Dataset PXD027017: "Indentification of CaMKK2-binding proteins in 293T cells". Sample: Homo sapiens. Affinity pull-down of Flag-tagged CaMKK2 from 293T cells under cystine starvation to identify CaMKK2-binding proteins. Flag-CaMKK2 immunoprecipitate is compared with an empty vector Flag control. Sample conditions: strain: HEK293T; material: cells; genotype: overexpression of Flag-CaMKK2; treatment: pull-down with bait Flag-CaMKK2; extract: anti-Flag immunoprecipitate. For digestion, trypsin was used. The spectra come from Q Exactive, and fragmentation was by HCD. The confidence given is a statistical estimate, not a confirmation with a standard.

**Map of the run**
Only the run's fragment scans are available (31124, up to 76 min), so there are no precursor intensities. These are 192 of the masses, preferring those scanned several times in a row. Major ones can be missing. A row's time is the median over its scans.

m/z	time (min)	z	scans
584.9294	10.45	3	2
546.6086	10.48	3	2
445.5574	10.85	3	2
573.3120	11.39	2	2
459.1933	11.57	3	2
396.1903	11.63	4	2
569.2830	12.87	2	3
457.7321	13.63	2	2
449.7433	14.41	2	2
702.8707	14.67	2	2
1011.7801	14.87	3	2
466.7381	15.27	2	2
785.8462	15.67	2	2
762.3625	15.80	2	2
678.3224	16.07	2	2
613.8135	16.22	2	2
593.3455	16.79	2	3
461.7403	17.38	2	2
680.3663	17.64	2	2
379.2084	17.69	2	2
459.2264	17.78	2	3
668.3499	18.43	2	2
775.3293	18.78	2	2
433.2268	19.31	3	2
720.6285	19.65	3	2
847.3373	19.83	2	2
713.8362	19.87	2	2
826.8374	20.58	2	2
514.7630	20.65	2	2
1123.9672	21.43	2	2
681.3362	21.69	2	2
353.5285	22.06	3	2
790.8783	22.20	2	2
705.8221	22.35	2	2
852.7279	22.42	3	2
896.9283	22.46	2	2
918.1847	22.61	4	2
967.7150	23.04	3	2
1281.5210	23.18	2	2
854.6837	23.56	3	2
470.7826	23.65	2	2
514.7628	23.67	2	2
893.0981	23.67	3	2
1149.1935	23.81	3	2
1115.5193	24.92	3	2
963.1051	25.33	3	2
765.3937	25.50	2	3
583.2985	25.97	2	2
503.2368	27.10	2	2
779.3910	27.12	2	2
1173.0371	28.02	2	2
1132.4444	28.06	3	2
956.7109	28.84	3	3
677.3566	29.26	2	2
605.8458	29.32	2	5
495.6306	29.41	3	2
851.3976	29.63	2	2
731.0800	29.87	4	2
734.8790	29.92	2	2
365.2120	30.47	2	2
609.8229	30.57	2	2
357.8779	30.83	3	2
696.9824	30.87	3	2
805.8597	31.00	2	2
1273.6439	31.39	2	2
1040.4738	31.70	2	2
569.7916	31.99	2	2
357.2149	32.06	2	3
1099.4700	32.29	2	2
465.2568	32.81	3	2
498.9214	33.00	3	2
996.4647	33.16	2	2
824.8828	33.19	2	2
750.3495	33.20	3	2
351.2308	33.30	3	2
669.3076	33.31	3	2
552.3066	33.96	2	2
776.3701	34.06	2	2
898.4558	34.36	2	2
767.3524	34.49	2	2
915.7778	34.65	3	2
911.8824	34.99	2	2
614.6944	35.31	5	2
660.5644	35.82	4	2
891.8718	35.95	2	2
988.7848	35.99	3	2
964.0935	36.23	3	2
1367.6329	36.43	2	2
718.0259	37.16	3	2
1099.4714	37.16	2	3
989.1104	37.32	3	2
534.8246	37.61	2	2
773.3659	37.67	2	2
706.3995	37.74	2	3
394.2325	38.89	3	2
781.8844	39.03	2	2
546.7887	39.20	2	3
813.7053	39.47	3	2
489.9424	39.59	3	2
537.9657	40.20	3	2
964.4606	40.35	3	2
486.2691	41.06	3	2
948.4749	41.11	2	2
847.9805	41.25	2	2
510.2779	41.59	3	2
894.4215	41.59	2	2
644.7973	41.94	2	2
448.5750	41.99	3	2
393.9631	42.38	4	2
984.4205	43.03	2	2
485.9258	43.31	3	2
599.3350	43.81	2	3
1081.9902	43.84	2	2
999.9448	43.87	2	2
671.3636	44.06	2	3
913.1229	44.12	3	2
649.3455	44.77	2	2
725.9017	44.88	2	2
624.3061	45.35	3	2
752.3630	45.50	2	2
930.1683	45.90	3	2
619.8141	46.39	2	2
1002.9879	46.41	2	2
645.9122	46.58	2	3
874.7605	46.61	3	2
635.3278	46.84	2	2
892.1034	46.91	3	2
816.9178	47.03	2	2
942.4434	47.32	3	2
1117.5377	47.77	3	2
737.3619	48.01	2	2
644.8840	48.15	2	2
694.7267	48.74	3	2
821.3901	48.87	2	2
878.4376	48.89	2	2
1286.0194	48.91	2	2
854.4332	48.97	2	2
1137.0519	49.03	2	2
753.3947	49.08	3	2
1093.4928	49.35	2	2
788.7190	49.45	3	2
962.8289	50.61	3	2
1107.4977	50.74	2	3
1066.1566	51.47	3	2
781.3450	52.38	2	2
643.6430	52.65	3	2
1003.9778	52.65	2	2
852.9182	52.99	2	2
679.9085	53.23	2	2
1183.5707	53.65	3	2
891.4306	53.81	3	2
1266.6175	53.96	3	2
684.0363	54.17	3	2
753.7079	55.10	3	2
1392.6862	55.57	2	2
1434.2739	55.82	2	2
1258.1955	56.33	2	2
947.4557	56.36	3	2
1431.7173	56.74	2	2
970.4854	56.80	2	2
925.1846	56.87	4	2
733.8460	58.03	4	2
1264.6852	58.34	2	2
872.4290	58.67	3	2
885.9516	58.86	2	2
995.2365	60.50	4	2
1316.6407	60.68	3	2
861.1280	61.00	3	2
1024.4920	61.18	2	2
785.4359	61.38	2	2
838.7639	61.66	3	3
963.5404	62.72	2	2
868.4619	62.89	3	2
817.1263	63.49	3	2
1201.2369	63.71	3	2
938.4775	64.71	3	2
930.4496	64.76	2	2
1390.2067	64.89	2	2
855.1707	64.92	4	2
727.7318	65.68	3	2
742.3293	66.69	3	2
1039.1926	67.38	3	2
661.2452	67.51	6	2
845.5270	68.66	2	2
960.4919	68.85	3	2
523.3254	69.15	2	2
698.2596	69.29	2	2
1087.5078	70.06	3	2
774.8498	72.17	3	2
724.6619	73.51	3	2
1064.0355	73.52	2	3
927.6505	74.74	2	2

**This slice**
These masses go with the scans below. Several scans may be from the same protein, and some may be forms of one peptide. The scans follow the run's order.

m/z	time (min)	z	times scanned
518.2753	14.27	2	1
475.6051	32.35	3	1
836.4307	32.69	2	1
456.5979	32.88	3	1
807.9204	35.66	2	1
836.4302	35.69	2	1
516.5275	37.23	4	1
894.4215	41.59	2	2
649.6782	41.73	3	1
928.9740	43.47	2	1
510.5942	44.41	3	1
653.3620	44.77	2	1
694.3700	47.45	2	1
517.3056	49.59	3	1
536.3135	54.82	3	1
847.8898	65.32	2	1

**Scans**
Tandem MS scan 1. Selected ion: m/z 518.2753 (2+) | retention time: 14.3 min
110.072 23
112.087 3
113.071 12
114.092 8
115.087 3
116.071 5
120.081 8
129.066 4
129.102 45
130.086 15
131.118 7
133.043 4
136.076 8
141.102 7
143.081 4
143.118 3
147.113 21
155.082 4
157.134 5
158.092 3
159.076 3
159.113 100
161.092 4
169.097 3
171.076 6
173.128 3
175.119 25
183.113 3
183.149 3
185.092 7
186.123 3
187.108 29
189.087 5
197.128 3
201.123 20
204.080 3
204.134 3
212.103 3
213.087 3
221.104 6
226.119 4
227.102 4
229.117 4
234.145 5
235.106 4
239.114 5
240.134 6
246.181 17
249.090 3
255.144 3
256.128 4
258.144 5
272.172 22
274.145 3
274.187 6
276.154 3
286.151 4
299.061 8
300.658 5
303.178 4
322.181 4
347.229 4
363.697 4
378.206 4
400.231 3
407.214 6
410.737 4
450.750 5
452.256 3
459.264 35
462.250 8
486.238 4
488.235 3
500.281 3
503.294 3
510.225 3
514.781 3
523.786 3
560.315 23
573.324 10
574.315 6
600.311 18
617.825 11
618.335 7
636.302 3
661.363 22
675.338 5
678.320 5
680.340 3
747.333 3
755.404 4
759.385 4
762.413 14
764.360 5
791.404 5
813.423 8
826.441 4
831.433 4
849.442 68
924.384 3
Peaks accounted for:
  175.119 y1 +R
  303.178 y2 +Q
  503.294 y4 +SL
  560.315 y5 +G
  661.363 y6 +T
  762.413 y7 +T
  849.442 y8 +S
  187.108 b2 +SV
  158.092 y1-NH3
  286.151 y2-NH3
  322.181 y6-H2O²⁺
  831.433 y8-H2O
  169.097 b2-H2O
  256.128 b3-H2O
  159.113 a2
  240.134 int. GSL-H2O
  258.144 int. GSL
  112.087 imm R-NH3
Proposed sequence: SVSTTGSLQR
Probability correct: 0.99
Source protein: CLIP-associating protein 1 (CLASP1, Q7Z460)

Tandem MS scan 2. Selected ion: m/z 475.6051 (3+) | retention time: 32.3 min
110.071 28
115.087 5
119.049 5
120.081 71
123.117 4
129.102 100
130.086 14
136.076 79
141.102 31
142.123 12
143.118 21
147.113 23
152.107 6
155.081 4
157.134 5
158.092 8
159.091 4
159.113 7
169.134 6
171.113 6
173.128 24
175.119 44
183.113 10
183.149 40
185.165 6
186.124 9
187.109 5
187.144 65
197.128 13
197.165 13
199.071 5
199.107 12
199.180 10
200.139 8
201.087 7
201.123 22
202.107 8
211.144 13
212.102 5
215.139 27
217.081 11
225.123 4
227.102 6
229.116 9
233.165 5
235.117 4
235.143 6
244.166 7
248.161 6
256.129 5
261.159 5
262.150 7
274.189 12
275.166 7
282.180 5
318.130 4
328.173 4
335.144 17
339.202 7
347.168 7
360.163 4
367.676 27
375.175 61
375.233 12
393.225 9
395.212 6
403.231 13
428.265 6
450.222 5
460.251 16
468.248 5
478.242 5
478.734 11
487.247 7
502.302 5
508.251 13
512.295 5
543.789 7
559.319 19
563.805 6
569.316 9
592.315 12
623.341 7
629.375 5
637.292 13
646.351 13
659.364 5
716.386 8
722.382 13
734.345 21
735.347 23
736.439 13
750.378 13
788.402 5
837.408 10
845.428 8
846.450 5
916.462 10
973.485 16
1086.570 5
Peaks accounted for:
  175.119 y1 +R
  262.150 y2 +S
  375.233 y3 +L
  569.316 y4 +H[Carbamidomethyl]
  716.386 y5 +F
  845.428 y6 +E
  973.485 y7 +Q
  487.247 y7²⁺
  1086.570 y8 +I
  543.789 y8²⁺
  592.315 y9²⁺ +P
  395.212 y9³⁺
  158.092 y1-NH3
  478.242 y7-H2O²⁺
  478.734 y7-NH3²⁺
  282.180 b5-NH3²⁺
  110.071 imm H
  120.081 imm F
Proposed sequence: KLPIQEFH[Carbamidomethyl]LSR
Probability correct: 0.55
Not ruled out: KLPIQE[Carbamidomethyl]FHLSR 0.15
The peaks do not settle the modification site.
Source protein: Flap endonuclease 1 (FEN1, P39748), if the peptide is right

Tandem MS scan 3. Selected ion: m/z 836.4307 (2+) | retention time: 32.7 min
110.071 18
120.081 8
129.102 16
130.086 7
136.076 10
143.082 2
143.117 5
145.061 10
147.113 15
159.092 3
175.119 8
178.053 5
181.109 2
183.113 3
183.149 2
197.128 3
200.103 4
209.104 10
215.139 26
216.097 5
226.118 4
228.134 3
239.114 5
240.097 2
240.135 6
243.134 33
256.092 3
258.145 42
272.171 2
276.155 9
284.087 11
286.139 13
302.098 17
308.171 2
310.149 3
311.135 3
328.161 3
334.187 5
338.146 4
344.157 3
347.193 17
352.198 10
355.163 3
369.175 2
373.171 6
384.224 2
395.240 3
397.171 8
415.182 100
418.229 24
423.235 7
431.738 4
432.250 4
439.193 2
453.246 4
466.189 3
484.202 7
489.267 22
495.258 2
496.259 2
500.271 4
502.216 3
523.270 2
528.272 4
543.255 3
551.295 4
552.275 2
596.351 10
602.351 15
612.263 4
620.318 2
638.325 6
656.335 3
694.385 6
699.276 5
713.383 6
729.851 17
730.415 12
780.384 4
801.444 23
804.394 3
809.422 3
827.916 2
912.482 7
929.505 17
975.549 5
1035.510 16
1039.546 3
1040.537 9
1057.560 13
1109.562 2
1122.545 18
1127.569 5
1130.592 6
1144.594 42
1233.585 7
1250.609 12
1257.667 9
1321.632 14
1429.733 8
Peaks accounted for:
  147.113 y1 +K
  276.155 y2 +E
  347.193 y3 +A
  418.229 y4 +A
  489.267 y5 +A
  602.351 y6 +L
  730.415 y7 +Q
  801.444 y8 +A
  929.505 y9 +Q
  1057.560 y10 +Q
  1144.594 y11 +S
  1429.733 y13 +D[Carbamidomethyl]L
  243.134 b2 +IE
  415.182 b3 +D[Carbamidomethyl]
  129.102 y1-H2O
  130.086 y1-NH3
  258.145 y2-H2O
  713.383 y7-NH3
  912.482 y9-NH3
  1039.546 y10-H2O
  1040.537 y10-NH3
  1127.569 y11-NH3
  397.171 b3-H2O
  215.139 a2
  827.916 parent-NH3²⁺
  143.082 int. AA
  200.103 int. QA
  216.097 int. SQ
  284.087 int. ED[Carbamidomethyl]-H2O
  286.139 int. D[Carbamidomethyl]L
  302.098 int. ED[Carbamidomethyl]
  328.161 int. QQA
  344.157 int. SQQ
  355.163 int. D[Carbamidomethyl]LS-H2O
  373.171 int. D[Carbamidomethyl]LS
  384.224 int. AQLA
  502.216 int. ED[Carbamidomethyl]LS
Proposed sequence: IED[Carbamidomethyl]LSQQAQLAAAEK
Probability correct: 0.90
Source protein: Nascent polypeptide-associated complex subunit alpha (NACA, Q13765)

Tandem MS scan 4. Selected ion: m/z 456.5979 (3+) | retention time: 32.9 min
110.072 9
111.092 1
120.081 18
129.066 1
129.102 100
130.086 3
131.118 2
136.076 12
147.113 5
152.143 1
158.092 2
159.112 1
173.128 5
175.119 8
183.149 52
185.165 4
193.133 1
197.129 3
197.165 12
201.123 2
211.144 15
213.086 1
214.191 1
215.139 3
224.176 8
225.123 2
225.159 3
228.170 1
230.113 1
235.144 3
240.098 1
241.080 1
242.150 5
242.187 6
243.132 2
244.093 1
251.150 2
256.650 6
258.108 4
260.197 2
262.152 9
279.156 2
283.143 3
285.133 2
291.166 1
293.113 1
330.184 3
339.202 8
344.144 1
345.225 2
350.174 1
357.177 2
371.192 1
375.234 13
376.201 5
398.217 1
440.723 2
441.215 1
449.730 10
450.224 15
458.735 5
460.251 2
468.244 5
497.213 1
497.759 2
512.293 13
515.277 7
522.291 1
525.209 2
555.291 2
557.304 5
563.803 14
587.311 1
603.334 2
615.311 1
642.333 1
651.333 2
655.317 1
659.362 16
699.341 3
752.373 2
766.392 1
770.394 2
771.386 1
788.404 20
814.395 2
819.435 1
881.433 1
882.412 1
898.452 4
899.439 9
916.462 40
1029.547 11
Peaks accounted for:
  175.119 y1 +R
  262.152 y2 +S
  375.234 y3 +L
  512.293 y4 +H
  256.650 y4²⁺
  659.362 y5 +F
  330.184 y5²⁺
  788.404 y6 +E
  916.462 y7 +Q
  458.735 y7²⁺
  1029.547 y8 +I
  515.277 y8²⁺
  563.803 y9²⁺ +P
  242.187 b2 +KL
  158.092 y1-NH3
  642.333 y5-NH3
  770.394 y6-H2O
  898.452 y7-H2O
  899.439 y7-NH3
  449.730 y7-H2O²⁺
  450.224 y7-NH3²⁺
  555.291 y9-NH3²⁺
  224.176 b2-H2O
  225.159 b2-NH3
  214.191 a2
  173.128 int. LS-CO
  183.149 int. LP-CO
  201.123 int. LS
  211.144 int. LP
  230.113 int. QE-CO
  240.098 int. QE-H2O
  242.150 int. IQ
  251.150 int. HL
  258.108 int. QE
  285.133 int. FH
  339.202 int. PIQ
  371.192 int. IQE
  398.217 int. FHL
  468.244 int. PIQE
  615.311 int. PIQEF
  752.373 int. PIQEFH
  110.072 imm H
  120.081 imm F
Proposed sequence: KLPIQEFHLSR
Probability correct: 0.99
Source protein: Flap endonuclease 1 (FEN1, P39748)

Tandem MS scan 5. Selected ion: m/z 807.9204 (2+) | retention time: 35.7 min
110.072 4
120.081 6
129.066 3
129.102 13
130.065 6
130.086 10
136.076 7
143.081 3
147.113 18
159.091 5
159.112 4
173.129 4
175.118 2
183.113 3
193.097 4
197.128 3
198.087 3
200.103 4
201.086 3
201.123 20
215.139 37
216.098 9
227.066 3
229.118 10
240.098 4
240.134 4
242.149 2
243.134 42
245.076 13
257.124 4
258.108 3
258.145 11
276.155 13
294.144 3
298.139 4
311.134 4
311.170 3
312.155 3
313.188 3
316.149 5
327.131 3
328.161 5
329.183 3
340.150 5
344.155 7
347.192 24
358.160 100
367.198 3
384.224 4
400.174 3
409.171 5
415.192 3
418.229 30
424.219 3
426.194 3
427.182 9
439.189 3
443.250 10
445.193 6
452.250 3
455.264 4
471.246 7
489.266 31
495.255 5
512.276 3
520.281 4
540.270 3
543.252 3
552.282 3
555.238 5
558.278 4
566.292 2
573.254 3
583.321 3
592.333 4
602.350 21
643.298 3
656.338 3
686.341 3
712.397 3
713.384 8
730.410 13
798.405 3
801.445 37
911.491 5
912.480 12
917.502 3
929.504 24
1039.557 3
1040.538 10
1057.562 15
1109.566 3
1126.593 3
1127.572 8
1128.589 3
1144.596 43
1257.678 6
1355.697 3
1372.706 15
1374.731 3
Against scan 3, this peptide measures about 57.02 Da lighter. The peaks in common include that scan's y4, y5, y6, y7, y8, y9, y10 and y11. Shifted by that mass: scan 3's b3 to 358.160, y13 to 1372.706.
Peaks accounted for:
  147.113 y1 +K
  276.155 y2 +E
  347.192 y3 +A
  418.229 y4 +A
  489.266 y5 +A
  602.350 y6 +L
  730.410 y7 +Q
  801.445 y8 +A
  929.504 y9 +Q
  1057.562 y10 +Q
  1144.596 y11 +S
  1257.678 y12 +L
  1372.706 y13 +D
  243.134 b2 +IE
  358.160 b3 +D
  471.246 b4 +L
  558.278 b5 +S
  686.341 b6 +Q
  129.102 y1-H2O
  130.086 y1-NH3
  258.145 y2-H2O
  329.183 y3-H2O
  712.397 y7-H2O
  713.384 y7-NH3
  911.491 y9-H2O
  912.480 y9-NH3
  1039.557 y10-H2O
  1040.538 y10-NH3
  520.281 y10-H2O²⁺
  1127.572 y11-NH3
  340.150 b3-H2O
  540.270 b5-H2O
  215.139 a2
  443.250 a4
  143.081 int. AA
  173.129 int. LS-CO
  183.113 int. LS-H2O
  198.087 int. SQ-H2O
  200.103 int. QA
  201.086 int. AE
  201.123 int. LS
  216.098 int. SQ
  227.066 int. ED-H2O
  229.118 int. DL
  242.149 int. QL
  245.076 int. ED
  257.124 int. QQ
  298.139 int. DLS-H2O
  313.188 int. AQL
  316.149 int. DLS
  328.161 int. QQA
  344.155 int. SQQ
  384.224 int. AQLA
  415.192 int. SQQA
  445.193 int. EDLS
Proposed sequence: IEDLSQQAQLAAAEK
Probability correct: 0.99
Source protein: Nascent polypeptide-associated complex subunit alpha (NACA, Q13765)

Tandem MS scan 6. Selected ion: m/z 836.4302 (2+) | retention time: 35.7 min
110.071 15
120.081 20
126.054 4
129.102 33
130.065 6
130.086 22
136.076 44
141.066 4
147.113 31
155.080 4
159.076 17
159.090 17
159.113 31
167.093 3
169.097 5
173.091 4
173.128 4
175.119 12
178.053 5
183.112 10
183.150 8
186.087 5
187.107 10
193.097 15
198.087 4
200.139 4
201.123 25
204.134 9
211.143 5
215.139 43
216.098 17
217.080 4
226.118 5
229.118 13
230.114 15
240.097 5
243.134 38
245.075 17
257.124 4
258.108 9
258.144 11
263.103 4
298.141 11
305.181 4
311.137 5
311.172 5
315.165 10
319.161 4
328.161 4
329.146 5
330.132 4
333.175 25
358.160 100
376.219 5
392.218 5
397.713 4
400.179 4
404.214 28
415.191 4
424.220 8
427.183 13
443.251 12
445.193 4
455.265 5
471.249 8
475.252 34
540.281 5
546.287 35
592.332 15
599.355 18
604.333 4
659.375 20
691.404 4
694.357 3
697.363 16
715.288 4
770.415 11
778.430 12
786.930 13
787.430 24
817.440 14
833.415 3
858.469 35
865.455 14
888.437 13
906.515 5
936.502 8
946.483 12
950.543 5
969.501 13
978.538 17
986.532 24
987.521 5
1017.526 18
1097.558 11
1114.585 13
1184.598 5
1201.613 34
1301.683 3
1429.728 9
The same precursor as scan 3, but 3 min later. A modification may sit on another residue here, which would move the fragments between the two sites. Recurring here: that scan's b2, y1 and y13.
Peaks accounted for:
  147.113 y1 +K
  333.175 y2 +E[Carbamidomethyl]
  404.214 y3 +A
  475.252 y4 +A
  546.287 y5 +A
  659.375 y6 +L
  787.430 y7 +Q
  858.469 y8 +A
  986.532 y9 +Q
  1114.585 y10 +Q
  1201.613 y11 +S
  1429.728 y13 +DL
  243.134 b2 +IE
  358.160 b3 +D
  471.249 b4 +L
  129.102 y1-H2O
  130.086 y1-NH3
  315.165 y2-H2O
  969.501 y9-NH3
  1097.558 y10-NH3
  1184.598 y11-NH3
  215.139 a2
  443.251 a4
  173.128 int. LS-CO
  183.112 int. LS-H2O
  198.087 int. SQ-H2O
  201.123 int. LS
  216.098 int. SQ
  217.080 int. ED-CO
  229.118 int. DL
  230.114 int. AE[Carbamidomethyl]-CO
  240.097 int. AE[Carbamidomethyl]-H2O
  245.075 int. ED
  257.124 int. QQ
  258.108 int. AE[Carbamidomethyl]
  311.137 int. AAE[Carbamidomethyl]-H2O
  328.161 int. QQA
  329.146 int. AAE[Carbamidomethyl]
  415.191 int. SQQA
  445.193 int. EDLS
Proposed sequence: IEDLSQQAQLAAAE[Carbamidomethyl]K
Probability correct: 0.75
Source protein: Nascent polypeptide-associated complex subunit alpha (NACA, Q13765), if the peptide is right

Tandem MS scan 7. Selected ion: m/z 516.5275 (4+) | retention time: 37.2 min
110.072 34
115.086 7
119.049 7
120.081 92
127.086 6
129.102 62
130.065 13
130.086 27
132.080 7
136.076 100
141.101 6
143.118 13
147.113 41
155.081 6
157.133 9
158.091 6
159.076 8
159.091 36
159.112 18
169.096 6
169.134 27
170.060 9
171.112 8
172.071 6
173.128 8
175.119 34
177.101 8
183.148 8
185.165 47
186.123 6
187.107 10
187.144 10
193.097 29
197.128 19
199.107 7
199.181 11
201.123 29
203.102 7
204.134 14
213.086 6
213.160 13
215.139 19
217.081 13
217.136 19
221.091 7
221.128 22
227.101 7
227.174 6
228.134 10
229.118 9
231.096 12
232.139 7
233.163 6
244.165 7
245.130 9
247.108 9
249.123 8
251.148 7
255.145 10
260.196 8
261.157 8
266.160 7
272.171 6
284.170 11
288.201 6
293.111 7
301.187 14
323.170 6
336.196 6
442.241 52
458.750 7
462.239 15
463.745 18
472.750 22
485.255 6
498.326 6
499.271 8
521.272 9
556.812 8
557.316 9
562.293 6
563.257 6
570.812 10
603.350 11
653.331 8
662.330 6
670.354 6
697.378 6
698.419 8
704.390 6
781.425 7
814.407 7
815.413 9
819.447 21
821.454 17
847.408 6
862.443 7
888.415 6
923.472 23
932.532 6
Peaks accounted for:
  147.113 y1 +K
  284.170 y2 +H
  697.378 y5 +NWL
  923.472 y7 +PE
  462.239 y7²⁺
  442.241 b3 +[Carbamidomethyl]-RLD
  653.331 b5 +PN
  781.425 b6 +K
  472.750 b7²⁺ +Y
  521.272 b8²⁺ +P
  570.812 b9²⁺ +V
  129.102 y1-H2O
  130.086 y1-NH3
  266.160 y2-H2O
  463.745 b7-H2O²⁺
  562.293 b9-NH3²⁺
  110.072 imm H
  136.076 imm Y
  159.091 imm W
Proposed sequence: [Carbamidomethyl]-RLDPNKYPVPENWLHK
Probability correct: 0.45
Not ruled out: RLD[Carbamidomethyl]PNKYPVPENWLHK 0.25
The peaks do not settle the modification site.
Source protein: Flap endonuclease 1 (FEN1, P39748), if the peptide is right

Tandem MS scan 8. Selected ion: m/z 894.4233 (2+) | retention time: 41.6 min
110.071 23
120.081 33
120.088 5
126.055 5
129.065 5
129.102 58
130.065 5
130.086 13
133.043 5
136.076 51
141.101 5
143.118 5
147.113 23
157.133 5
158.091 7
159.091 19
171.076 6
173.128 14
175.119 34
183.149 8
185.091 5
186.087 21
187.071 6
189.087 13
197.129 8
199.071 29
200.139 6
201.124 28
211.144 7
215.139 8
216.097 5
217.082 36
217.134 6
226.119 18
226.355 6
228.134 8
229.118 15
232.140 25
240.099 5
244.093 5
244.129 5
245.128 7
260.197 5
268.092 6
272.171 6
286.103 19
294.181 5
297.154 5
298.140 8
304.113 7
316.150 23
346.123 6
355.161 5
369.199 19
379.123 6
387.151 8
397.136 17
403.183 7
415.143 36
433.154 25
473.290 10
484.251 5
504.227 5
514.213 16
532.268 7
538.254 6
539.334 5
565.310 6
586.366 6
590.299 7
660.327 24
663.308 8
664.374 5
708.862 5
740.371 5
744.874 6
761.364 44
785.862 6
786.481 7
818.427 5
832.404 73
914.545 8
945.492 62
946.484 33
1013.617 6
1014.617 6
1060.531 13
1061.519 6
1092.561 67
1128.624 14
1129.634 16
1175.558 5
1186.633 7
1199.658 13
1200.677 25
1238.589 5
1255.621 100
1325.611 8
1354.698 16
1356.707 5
Peaks accounted for:
  175.119 y1 +R
  232.140 y2 +G
  369.199 y3 +H
  532.268 y4 +Y
  660.327 y5 +Q
  761.364 y6 +T
  832.404 y7 +A
  945.492 y8 +L
  1092.561 y9 +F
  1255.621 y10 +Y
  1354.698 y11 +V
  217.082 b2 +ES
  304.113 b3 +S
  433.154 b4 +E
  158.091 y1-NH3
  1238.589 y10-NH3
  199.071 b2-H2O
  286.103 b3-H2O
  415.143 b4-H2O
  514.213 b5-H2O
  189.087 a2
  201.124 int. EV-CO
  229.118 int. EV
  298.140 int. SEV-H2O
  316.150 int. SEV
  403.183 int. SSEV
  110.071 imm H
  120.081 imm F
  136.076 imm Y
Proposed sequence: ESSEVYFLATQYHGR isolated at M+1
Probability correct: 0.99
Source protein: rRNA methyltransferase 2, mitochondrial (MRM2, Q9UI43)

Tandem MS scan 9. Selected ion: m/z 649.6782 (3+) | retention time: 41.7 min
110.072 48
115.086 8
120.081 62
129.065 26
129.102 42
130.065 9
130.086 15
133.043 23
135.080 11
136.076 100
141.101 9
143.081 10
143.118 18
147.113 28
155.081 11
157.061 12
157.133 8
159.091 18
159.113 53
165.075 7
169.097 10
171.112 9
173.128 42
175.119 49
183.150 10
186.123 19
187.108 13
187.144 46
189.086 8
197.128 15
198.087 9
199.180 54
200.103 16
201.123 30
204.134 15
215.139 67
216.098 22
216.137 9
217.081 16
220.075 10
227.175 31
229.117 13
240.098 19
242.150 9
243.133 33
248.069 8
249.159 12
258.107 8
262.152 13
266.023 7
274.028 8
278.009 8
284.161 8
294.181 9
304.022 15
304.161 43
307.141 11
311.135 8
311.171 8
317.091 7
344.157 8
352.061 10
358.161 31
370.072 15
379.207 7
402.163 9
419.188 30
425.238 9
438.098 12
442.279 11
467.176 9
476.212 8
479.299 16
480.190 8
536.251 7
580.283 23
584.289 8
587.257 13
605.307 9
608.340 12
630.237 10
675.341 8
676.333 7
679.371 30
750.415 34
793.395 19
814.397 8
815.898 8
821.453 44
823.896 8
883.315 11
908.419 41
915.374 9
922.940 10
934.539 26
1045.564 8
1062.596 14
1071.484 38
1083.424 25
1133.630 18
Relative to scan 5, the neutral mass is about 332.19 Da heavier. The peaks in common include scan 5's b2, b3 and y1. Moved by the same mass: scan 5's y2 to 608.340 (y4 here), y3 to 679.371 (y5 here), y4 to 750.415 (y6 here), y5 to 821.453 (y7 here), y6 to 934.539 (y8 here).
Peaks accounted for:
  147.113 y1 +K
  294.181 y2 +F
  479.299 y3 +K[Carbamidomethyl]
  608.340 y4 +E
  679.371 y5 +A
  750.415 y6 +A
  821.453 y7 +A
  934.539 y8 +L
  1062.596 y9 +Q
  1133.630 y10 +A
  243.133 b2 +IE
  358.161 b3 +D
  814.397 b7
  129.102 y1-H2O
  130.086 y1-NH3
  1045.564 y9-NH3
  215.139 a2
  344.157 int. SQQ
  120.081 imm F
Proposed sequence: IEDLSQQAQLAAAEK[Carbamidomethyl]FK
Probability correct: 0.85
Source protein: Nascent polypeptide-associated complex subunit alpha (NACA, Q13765)

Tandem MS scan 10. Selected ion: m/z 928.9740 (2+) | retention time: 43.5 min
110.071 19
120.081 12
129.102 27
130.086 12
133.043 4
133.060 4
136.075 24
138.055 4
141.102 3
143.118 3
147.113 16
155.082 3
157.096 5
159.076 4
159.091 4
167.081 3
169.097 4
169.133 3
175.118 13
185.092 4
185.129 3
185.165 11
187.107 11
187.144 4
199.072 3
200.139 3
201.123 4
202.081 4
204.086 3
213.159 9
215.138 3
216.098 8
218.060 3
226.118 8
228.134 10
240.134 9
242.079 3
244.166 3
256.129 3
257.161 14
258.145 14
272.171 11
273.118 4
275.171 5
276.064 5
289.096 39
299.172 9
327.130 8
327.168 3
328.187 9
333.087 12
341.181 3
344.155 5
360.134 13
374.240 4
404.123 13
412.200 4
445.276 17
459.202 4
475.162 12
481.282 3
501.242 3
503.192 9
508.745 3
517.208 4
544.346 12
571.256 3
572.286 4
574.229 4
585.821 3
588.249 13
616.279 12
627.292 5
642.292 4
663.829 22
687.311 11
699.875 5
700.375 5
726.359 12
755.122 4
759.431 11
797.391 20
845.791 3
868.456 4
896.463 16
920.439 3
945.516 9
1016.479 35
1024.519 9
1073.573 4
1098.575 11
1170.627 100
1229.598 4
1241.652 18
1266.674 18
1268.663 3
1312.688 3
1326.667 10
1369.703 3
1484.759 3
Peaks accounted for:
  147.113 y1 +K
  275.171 y2 +Q
  374.240 y3 +V
  445.276 y4 +A
  544.346 y5 +V
  759.431 y7 +SQ
  945.516 y8 +W
  1073.573 y10 +GA
  1170.627 y11 +P
  585.821 y11²⁺
  1241.652 y12 +A
  1312.688 y13 +A
  213.159 b2 +VL
  328.187 b3 +D
  616.279 b6 +C[Carbamidomethyl]GA
  687.311 b7 +A
  129.102 y1-H2O
  130.086 y1-NH3
  257.161 y2-H2O
  258.145 y2-NH3
  185.165 a2
  226.118 int. APG
  240.134 int. AAP
  289.096 int. C[Carbamidomethyl]GA
  299.172 int. QVA
  333.087 int. DC[Carbamidomethyl]G
  360.134 int. C[Carbamidomethyl]GAA
  404.123 int. DC[Carbamidomethyl]GA
  412.200 int. PGAW
  501.242 int. WSQV
  627.292 int. PGAWSQ
  133.043 imm C(cam)
  159.091 imm W
Proposed sequence: VLDC[Carbamidomethyl]GAAPGAWSQVAVQK
Probability correct: 0.99
Source protein: rRNA methyltransferase 2, mitochondrial (MRM2, Q9UI43)

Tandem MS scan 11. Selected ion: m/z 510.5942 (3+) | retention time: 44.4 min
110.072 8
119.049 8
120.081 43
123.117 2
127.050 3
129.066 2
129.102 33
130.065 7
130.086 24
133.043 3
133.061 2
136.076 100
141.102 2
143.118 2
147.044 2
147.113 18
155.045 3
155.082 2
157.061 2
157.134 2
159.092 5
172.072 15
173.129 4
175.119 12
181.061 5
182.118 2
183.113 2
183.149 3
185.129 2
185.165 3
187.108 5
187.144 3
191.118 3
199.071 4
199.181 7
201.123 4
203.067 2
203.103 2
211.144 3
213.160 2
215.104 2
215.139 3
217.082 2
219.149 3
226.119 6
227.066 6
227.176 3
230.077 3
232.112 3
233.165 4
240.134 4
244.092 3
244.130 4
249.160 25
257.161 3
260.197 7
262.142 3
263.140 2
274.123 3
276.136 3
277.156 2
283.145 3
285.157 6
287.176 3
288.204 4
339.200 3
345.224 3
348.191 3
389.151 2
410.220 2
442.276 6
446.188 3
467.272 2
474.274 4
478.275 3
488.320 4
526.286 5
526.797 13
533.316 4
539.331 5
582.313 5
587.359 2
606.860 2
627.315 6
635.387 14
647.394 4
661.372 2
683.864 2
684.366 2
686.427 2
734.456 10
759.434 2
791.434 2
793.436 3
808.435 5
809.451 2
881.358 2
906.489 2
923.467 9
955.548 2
Peaks accounted for:
  147.113 y1 +K
  260.197 y2 +I
  187.144 y3²⁺ +L
  533.316 y4 +C[Carbamidomethyl]
  661.372 y5 +Q
  808.435 y6 +F
  923.467 y7 +D
  526.286 y8²⁺ +K
  627.315 y10²⁺ +SD
  683.864 y11²⁺ +L
  277.156 b2 +YL
  129.102 y1-H2O
  130.086 y1-NH3
  249.160 a2
  173.129 int. LS-CO
  183.113 int. LS-H2O
  199.181 int. LI-CO
  201.123 int. LS
  203.067 int. SD
  227.176 int. LI
  244.130 int. DK
  274.123 int. C[Carbamidomethyl]L
  276.136 int. FQ
  446.188 int. SDKD
  120.081 imm F
  133.043 imm C(cam)
  136.076 imm Y
  684.366 y11²⁺ 13C
Proposed sequence: YLSDKDFQC[Carbamidomethyl]LIK
Probability correct: 0.99
Source protein: PX domain-containing protein kinase-like protein (PXK, Q7Z7A4)

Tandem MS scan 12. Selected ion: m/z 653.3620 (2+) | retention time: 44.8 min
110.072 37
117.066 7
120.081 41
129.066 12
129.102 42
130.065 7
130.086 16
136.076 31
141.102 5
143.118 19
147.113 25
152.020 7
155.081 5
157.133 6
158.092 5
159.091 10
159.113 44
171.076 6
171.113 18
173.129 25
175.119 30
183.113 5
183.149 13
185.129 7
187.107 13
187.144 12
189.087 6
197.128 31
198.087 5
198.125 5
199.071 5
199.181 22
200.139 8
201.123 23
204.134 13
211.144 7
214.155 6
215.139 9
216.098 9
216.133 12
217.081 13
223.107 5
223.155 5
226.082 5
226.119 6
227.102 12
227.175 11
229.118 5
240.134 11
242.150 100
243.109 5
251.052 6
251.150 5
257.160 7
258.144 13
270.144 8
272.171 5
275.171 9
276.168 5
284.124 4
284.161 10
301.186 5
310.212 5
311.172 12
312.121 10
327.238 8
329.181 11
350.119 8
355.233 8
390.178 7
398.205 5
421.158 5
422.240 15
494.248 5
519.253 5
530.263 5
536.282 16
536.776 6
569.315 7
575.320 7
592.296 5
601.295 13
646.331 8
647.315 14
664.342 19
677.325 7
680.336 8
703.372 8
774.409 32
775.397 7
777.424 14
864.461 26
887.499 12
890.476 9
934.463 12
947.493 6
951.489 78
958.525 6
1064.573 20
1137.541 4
Peaks accounted for:
  147.113 y1 +K
  275.171 y2 +Q
  422.240 y3 +F
  536.282 y4 +N
  664.342 y5 +Q
  777.424 y6 +I
  864.461 y7 +S
  951.489 y8 +S
  1064.573 y9 +L
  129.066 b2 +GA
  242.150 b3 +L
  355.233 b4 +L
  129.102 y1-H2O
  130.086 y1-NH3
  257.160 y2-H2O
  258.144 y2-NH3
  519.253 y4-NH3
  647.315 y5-NH3
  934.463 y8-NH3
  214.155 a3
  327.238 a4
  311.172 int. SIQ-H2O
  329.181 int. SIQ
  390.178 int. QNF
  120.081 imm F
Proposed sequence: GALLSSIQNFQK
Probability correct: 0.99
Source protein: PX domain-containing protein kinase-like protein (PXK, Q7Z7A4)

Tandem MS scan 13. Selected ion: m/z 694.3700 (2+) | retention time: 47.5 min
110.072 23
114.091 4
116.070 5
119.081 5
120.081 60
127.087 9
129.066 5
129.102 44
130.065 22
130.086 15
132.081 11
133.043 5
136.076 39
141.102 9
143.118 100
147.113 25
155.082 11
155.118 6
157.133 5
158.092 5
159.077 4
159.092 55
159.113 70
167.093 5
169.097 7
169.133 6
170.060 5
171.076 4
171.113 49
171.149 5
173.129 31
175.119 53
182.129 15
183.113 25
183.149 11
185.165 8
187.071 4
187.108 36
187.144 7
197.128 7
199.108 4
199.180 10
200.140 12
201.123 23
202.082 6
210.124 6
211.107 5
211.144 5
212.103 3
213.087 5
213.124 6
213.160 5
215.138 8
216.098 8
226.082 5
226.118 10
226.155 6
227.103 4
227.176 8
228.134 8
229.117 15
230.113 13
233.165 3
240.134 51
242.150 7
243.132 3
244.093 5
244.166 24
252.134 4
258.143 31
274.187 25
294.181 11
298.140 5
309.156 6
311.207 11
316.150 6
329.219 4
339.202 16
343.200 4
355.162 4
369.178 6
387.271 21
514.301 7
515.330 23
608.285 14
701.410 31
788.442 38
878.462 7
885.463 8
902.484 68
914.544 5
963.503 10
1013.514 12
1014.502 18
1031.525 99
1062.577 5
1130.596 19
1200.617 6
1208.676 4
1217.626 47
Peaks accounted for:
  175.119 y1 +R
  274.187 y2 +V
  387.271 y3 +I
  515.330 y4 +Q
  701.410 y5 +W
  788.442 y6 +S
  902.484 y7 +N
  1031.525 y8 +E
  1130.596 y9 +V
  1217.626 y10 +S
  171.113 b2 +GI
  258.143 b3 +S
  158.092 y1-NH3
  885.463 y7-NH3
  1013.514 y8-H2O
  1014.502 y8-NH3
  240.134 b3-H2O
  339.202 b4-H2O
  143.118 a2
  159.113 int. SV-CO
  169.097 int. SV-H2O
  173.129 int. IS-CO
  183.113 int. IS-H2O
  185.165 int. IV-CO
  187.108 int. SV
  201.123 int. IS
  202.082 int. NS
  211.107 int. VE-H2O
  213.160 int. IV
  216.098 int. EN-CO
  226.082 int. EN-H2O
  229.117 int. VE
  242.150 int. QI
  244.093 int. EN
  298.140 int. SVE-H2O
  316.150 int. SVE
  159.092 imm W
Proposed sequence: GISVENSWQIVR
Probability correct: 0.99
Source protein: PX domain-containing protein kinase-like protein (PXK, Q7Z7A4)

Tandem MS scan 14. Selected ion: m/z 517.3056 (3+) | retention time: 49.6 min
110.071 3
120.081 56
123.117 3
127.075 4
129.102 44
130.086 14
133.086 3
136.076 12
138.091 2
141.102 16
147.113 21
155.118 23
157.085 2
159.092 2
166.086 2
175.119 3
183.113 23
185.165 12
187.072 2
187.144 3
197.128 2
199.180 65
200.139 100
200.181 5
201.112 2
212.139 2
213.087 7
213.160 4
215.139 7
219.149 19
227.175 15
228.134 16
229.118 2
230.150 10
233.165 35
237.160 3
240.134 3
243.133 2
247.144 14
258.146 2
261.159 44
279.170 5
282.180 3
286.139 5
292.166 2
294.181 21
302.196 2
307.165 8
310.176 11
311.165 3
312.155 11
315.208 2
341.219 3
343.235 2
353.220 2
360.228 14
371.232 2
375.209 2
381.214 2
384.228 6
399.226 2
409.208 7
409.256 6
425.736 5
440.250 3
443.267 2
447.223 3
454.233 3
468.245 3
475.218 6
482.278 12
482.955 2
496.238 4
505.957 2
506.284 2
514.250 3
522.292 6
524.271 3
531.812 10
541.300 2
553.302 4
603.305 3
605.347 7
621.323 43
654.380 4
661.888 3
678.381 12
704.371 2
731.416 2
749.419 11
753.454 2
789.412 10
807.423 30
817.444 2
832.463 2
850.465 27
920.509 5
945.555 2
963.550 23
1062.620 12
Peaks accounted for:
  147.113 y1 +K
  310.176 y2 +Y
  524.271 y4 +DV
  621.323 y5 +P
  311.165 y5²⁺
  749.419 y6 +K
  375.209 y6²⁺
  850.465 y7 +T
  425.736 y7²⁺
  963.550 y8 +I
  482.278 y8²⁺
  1062.620 y9 +V
  531.812 y9²⁺
  605.347 y10²⁺ +F
  661.888 y11²⁺ +L
  228.134 b2 +NI
  341.219 b3 +L
  129.102 y1-H2O
  130.086 y1-NH3
  292.166 y2-H2O
  832.463 y7-H2O
  200.139 a2
  185.165 int. VI-CO
  187.144 int. IT-CO
  197.128 int. IT-H2O
  199.180 int. IL-CO
  212.139 int. TK-H2O
  213.087 int. PD
  213.160 int. VI
  215.139 int. IT
  219.149 int. FV-CO
  227.175 int. IL
  230.150 int. TK
  233.165 int. LF-CO
  247.144 int. FV
  261.159 int. LF
  312.155 int. PDV
  343.235 int. ITK
  360.228 int. LFV
  440.250 int. KPDV
  475.218 int. PDVY
  120.081 imm F
  136.076 imm Y
Proposed sequence: NILFVITKPDVYK
Probability correct: 0.99
Source protein: Nascent polypeptide-associated complex subunit alpha (NACA, Q13765) (or a close relative)

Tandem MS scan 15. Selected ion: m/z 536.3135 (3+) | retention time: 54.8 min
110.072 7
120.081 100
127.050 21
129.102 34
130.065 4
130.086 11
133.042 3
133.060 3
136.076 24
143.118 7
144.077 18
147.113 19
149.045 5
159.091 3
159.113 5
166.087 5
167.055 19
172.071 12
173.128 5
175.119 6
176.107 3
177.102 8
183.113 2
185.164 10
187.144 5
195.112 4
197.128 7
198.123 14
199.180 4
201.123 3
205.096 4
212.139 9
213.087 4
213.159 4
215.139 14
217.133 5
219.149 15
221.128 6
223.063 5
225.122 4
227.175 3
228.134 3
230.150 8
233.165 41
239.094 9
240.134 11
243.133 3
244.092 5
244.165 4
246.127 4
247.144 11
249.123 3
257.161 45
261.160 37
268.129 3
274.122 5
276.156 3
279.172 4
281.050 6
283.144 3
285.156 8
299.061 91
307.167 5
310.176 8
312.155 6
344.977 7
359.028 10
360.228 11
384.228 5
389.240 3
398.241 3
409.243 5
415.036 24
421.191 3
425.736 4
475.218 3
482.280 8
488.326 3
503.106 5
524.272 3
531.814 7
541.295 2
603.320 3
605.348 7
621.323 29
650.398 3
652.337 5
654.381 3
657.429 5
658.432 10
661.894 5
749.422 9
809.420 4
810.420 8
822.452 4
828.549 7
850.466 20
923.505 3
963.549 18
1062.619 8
Relative to scan 14, the neutral mass is about 57.02 Da heavier. Recurring here: that scan's y7, y7²⁺, y8, y8²⁺, y9, y9²⁺, y10²⁺ and y11²⁺. Moved by the same mass: that scan's b2 to 285.156, b3 to 398.241.
Peaks accounted for:
  147.113 y1 +K
  310.176 y2 +Y
  409.243 y3 +V
  524.272 y4 +D
  621.323 y5 +P
  749.422 y6 +K
  850.466 y7 +T
  425.736 y7²⁺
  963.549 y8 +I
  482.280 y8²⁺
  1062.619 y9 +V
  531.814 y9²⁺
  605.348 y10²⁺ +F
  661.894 y11²⁺ +L
  172.071 b1 +[Carbamidomethyl]-N
  285.156 b2 +I
  398.241 b3 +L
  129.102 y1-H2O
  130.086 y1-NH3
  603.320 y5-H2O
  268.129 b2-NH3
  144.077 a1
  257.161 a2
  312.155 int. PDV
  360.228 int. LFV
  475.218 int. PDVY
  120.081 imm F
  136.076 imm Y
Proposed sequence: [Carbamidomethyl]-NILFVITKPDVYK
Probability correct: 0.85
Source protein: Nascent polypeptide-associated complex subunit alpha (NACA, Q13765) (or a close relative)

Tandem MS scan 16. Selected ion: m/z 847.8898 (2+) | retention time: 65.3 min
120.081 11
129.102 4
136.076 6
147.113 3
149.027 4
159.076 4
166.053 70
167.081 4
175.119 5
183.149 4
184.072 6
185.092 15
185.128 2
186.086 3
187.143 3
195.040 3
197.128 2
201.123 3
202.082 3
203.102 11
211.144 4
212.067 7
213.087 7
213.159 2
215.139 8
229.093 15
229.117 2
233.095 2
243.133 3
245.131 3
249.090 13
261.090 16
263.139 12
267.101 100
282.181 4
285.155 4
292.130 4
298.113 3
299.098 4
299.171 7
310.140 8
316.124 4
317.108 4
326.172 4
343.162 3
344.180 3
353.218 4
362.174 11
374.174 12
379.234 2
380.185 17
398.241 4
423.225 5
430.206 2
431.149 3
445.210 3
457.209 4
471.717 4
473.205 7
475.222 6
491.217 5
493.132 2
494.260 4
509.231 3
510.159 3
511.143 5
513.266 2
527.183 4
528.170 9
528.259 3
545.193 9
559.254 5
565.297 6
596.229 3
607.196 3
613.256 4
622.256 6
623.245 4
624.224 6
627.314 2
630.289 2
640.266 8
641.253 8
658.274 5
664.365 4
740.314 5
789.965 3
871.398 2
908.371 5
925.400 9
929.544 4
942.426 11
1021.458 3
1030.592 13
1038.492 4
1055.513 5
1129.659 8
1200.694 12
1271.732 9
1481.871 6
Peaks accounted for:
  166.053 y1 +M[Oxidation]
  267.101 y2 +T
  380.185 y3 +L
  509.231 y4 +E
  640.266 y5 +M
  229.093 b2 +NN
  316.124 b3 +S
  545.193 b5 +ND
  658.274 b6 +I
  871.398 b8 +VN
  942.426 b9 +A
  1055.513 b10 +I
  203.102 y2-CH4SO
  249.090 y2-H2O
  362.174 y3-H2O
  491.217 y4-H2O
  622.256 y5-H2O
  212.067 b2-NH3
  298.113 b3-H2O
  299.098 b3-NH3
  527.183 b5-H2O
  528.170 b5-NH3
  641.253 b6-NH3
  740.314 b7-NH3
  925.400 b9-NH3
  1038.492 b10-NH3
  184.072 int. NS-H2O
  185.128 int. AI
  186.086 int. NA
  187.143 int. LT-CO
  197.128 int. LT-H2O
  201.123 int. DI-CO
  202.082 int. NS
  213.159 int. IV
  215.139 int. LT
  229.117 int. DI
  233.095 int. ME-CO
  243.133 int. EL
  245.131 int. IM
  261.090 int. ME
  285.155 int. VNA
  299.171 int. NAI
  317.108 int. SND
  326.172 int. ELT-H2O
  343.162 int. NDI
  344.180 int. ELT
  374.174 int. IME
  398.241 int. IVNA
  431.149 int. NSND
  445.210 int. AIME
  475.222 int. MELT
Proposed sequence: NNSNDIVNAIMELTM[Oxidation]
Probability correct: 0.99
Source protein: Nascent polypeptide-associated complex subunit alpha (NACA, Q13765)

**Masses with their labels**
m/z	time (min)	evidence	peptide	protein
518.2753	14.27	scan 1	SVSTTGSLQR	CLASP1
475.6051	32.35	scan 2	KLPIQEFH[Carbamidomethyl]LSR (uncertain)	FEN1, if the peptide is right
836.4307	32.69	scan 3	IED[Carbamidomethyl]LSQQAQLAAAEK	NACA
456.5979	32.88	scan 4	KLPIQEFHLSR	FEN1
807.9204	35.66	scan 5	IEDLSQQAQLAAAEK	NACA
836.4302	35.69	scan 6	IEDLSQQAQLAAAE[Carbamidomethyl]K (uncertain)	NACA, if the peptide is right
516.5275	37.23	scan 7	[Carbamidomethyl]-RLDPNKYPVPENWLHK (only a guess)	FEN1, if the peptide is right
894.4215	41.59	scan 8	ESSEVYFLATQYHGR isolated at M+1	MRM2
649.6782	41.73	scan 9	IEDLSQQAQLAAAEK[Carbamidomethyl]FK	NACA
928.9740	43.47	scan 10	VLDC[Carbamidomethyl]GAAPGAWSQVAVQK	MRM2
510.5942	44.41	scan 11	YLSDKDFQC[Carbamidomethyl]LIK	PXK
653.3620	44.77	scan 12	GALLSSIQNFQK	PXK
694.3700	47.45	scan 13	GISVENSWQIVR	PXK
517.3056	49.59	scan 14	NILFVITKPDVYK	NACA (or a close relative)
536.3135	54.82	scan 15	[Carbamidomethyl]-NILFVITKPDVYK	NACA (or a close relative)
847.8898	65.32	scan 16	NNSNDIVNAIMELTM[Oxidation]	NACA

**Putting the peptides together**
- Scans 3, 5, 9, 14, 15 and 16: 4 peptides of Nascent polypeptide-associated complex subunit alpha (NACA, Q13765). These scans cover residues 101-113, 128-144 and 201-215 of its 215 residues. 1 of the peptides could also come from a close relative. Scan 6 may belong here too.
- Scans 8 and 10: 2 peptides of rRNA methyltransferase 2, mitochondrial (MRM2, Q9UI43). These scans cover residues 76-93 and 226-240 of its 246 residues.
- Scans 11, 12 and 13: 3 peptides of PX domain-containing protein kinase-like protein (PXK, Q7Z7A4). These scans cover residues 43-54, 188-199 and 550-561 of its 578 residues.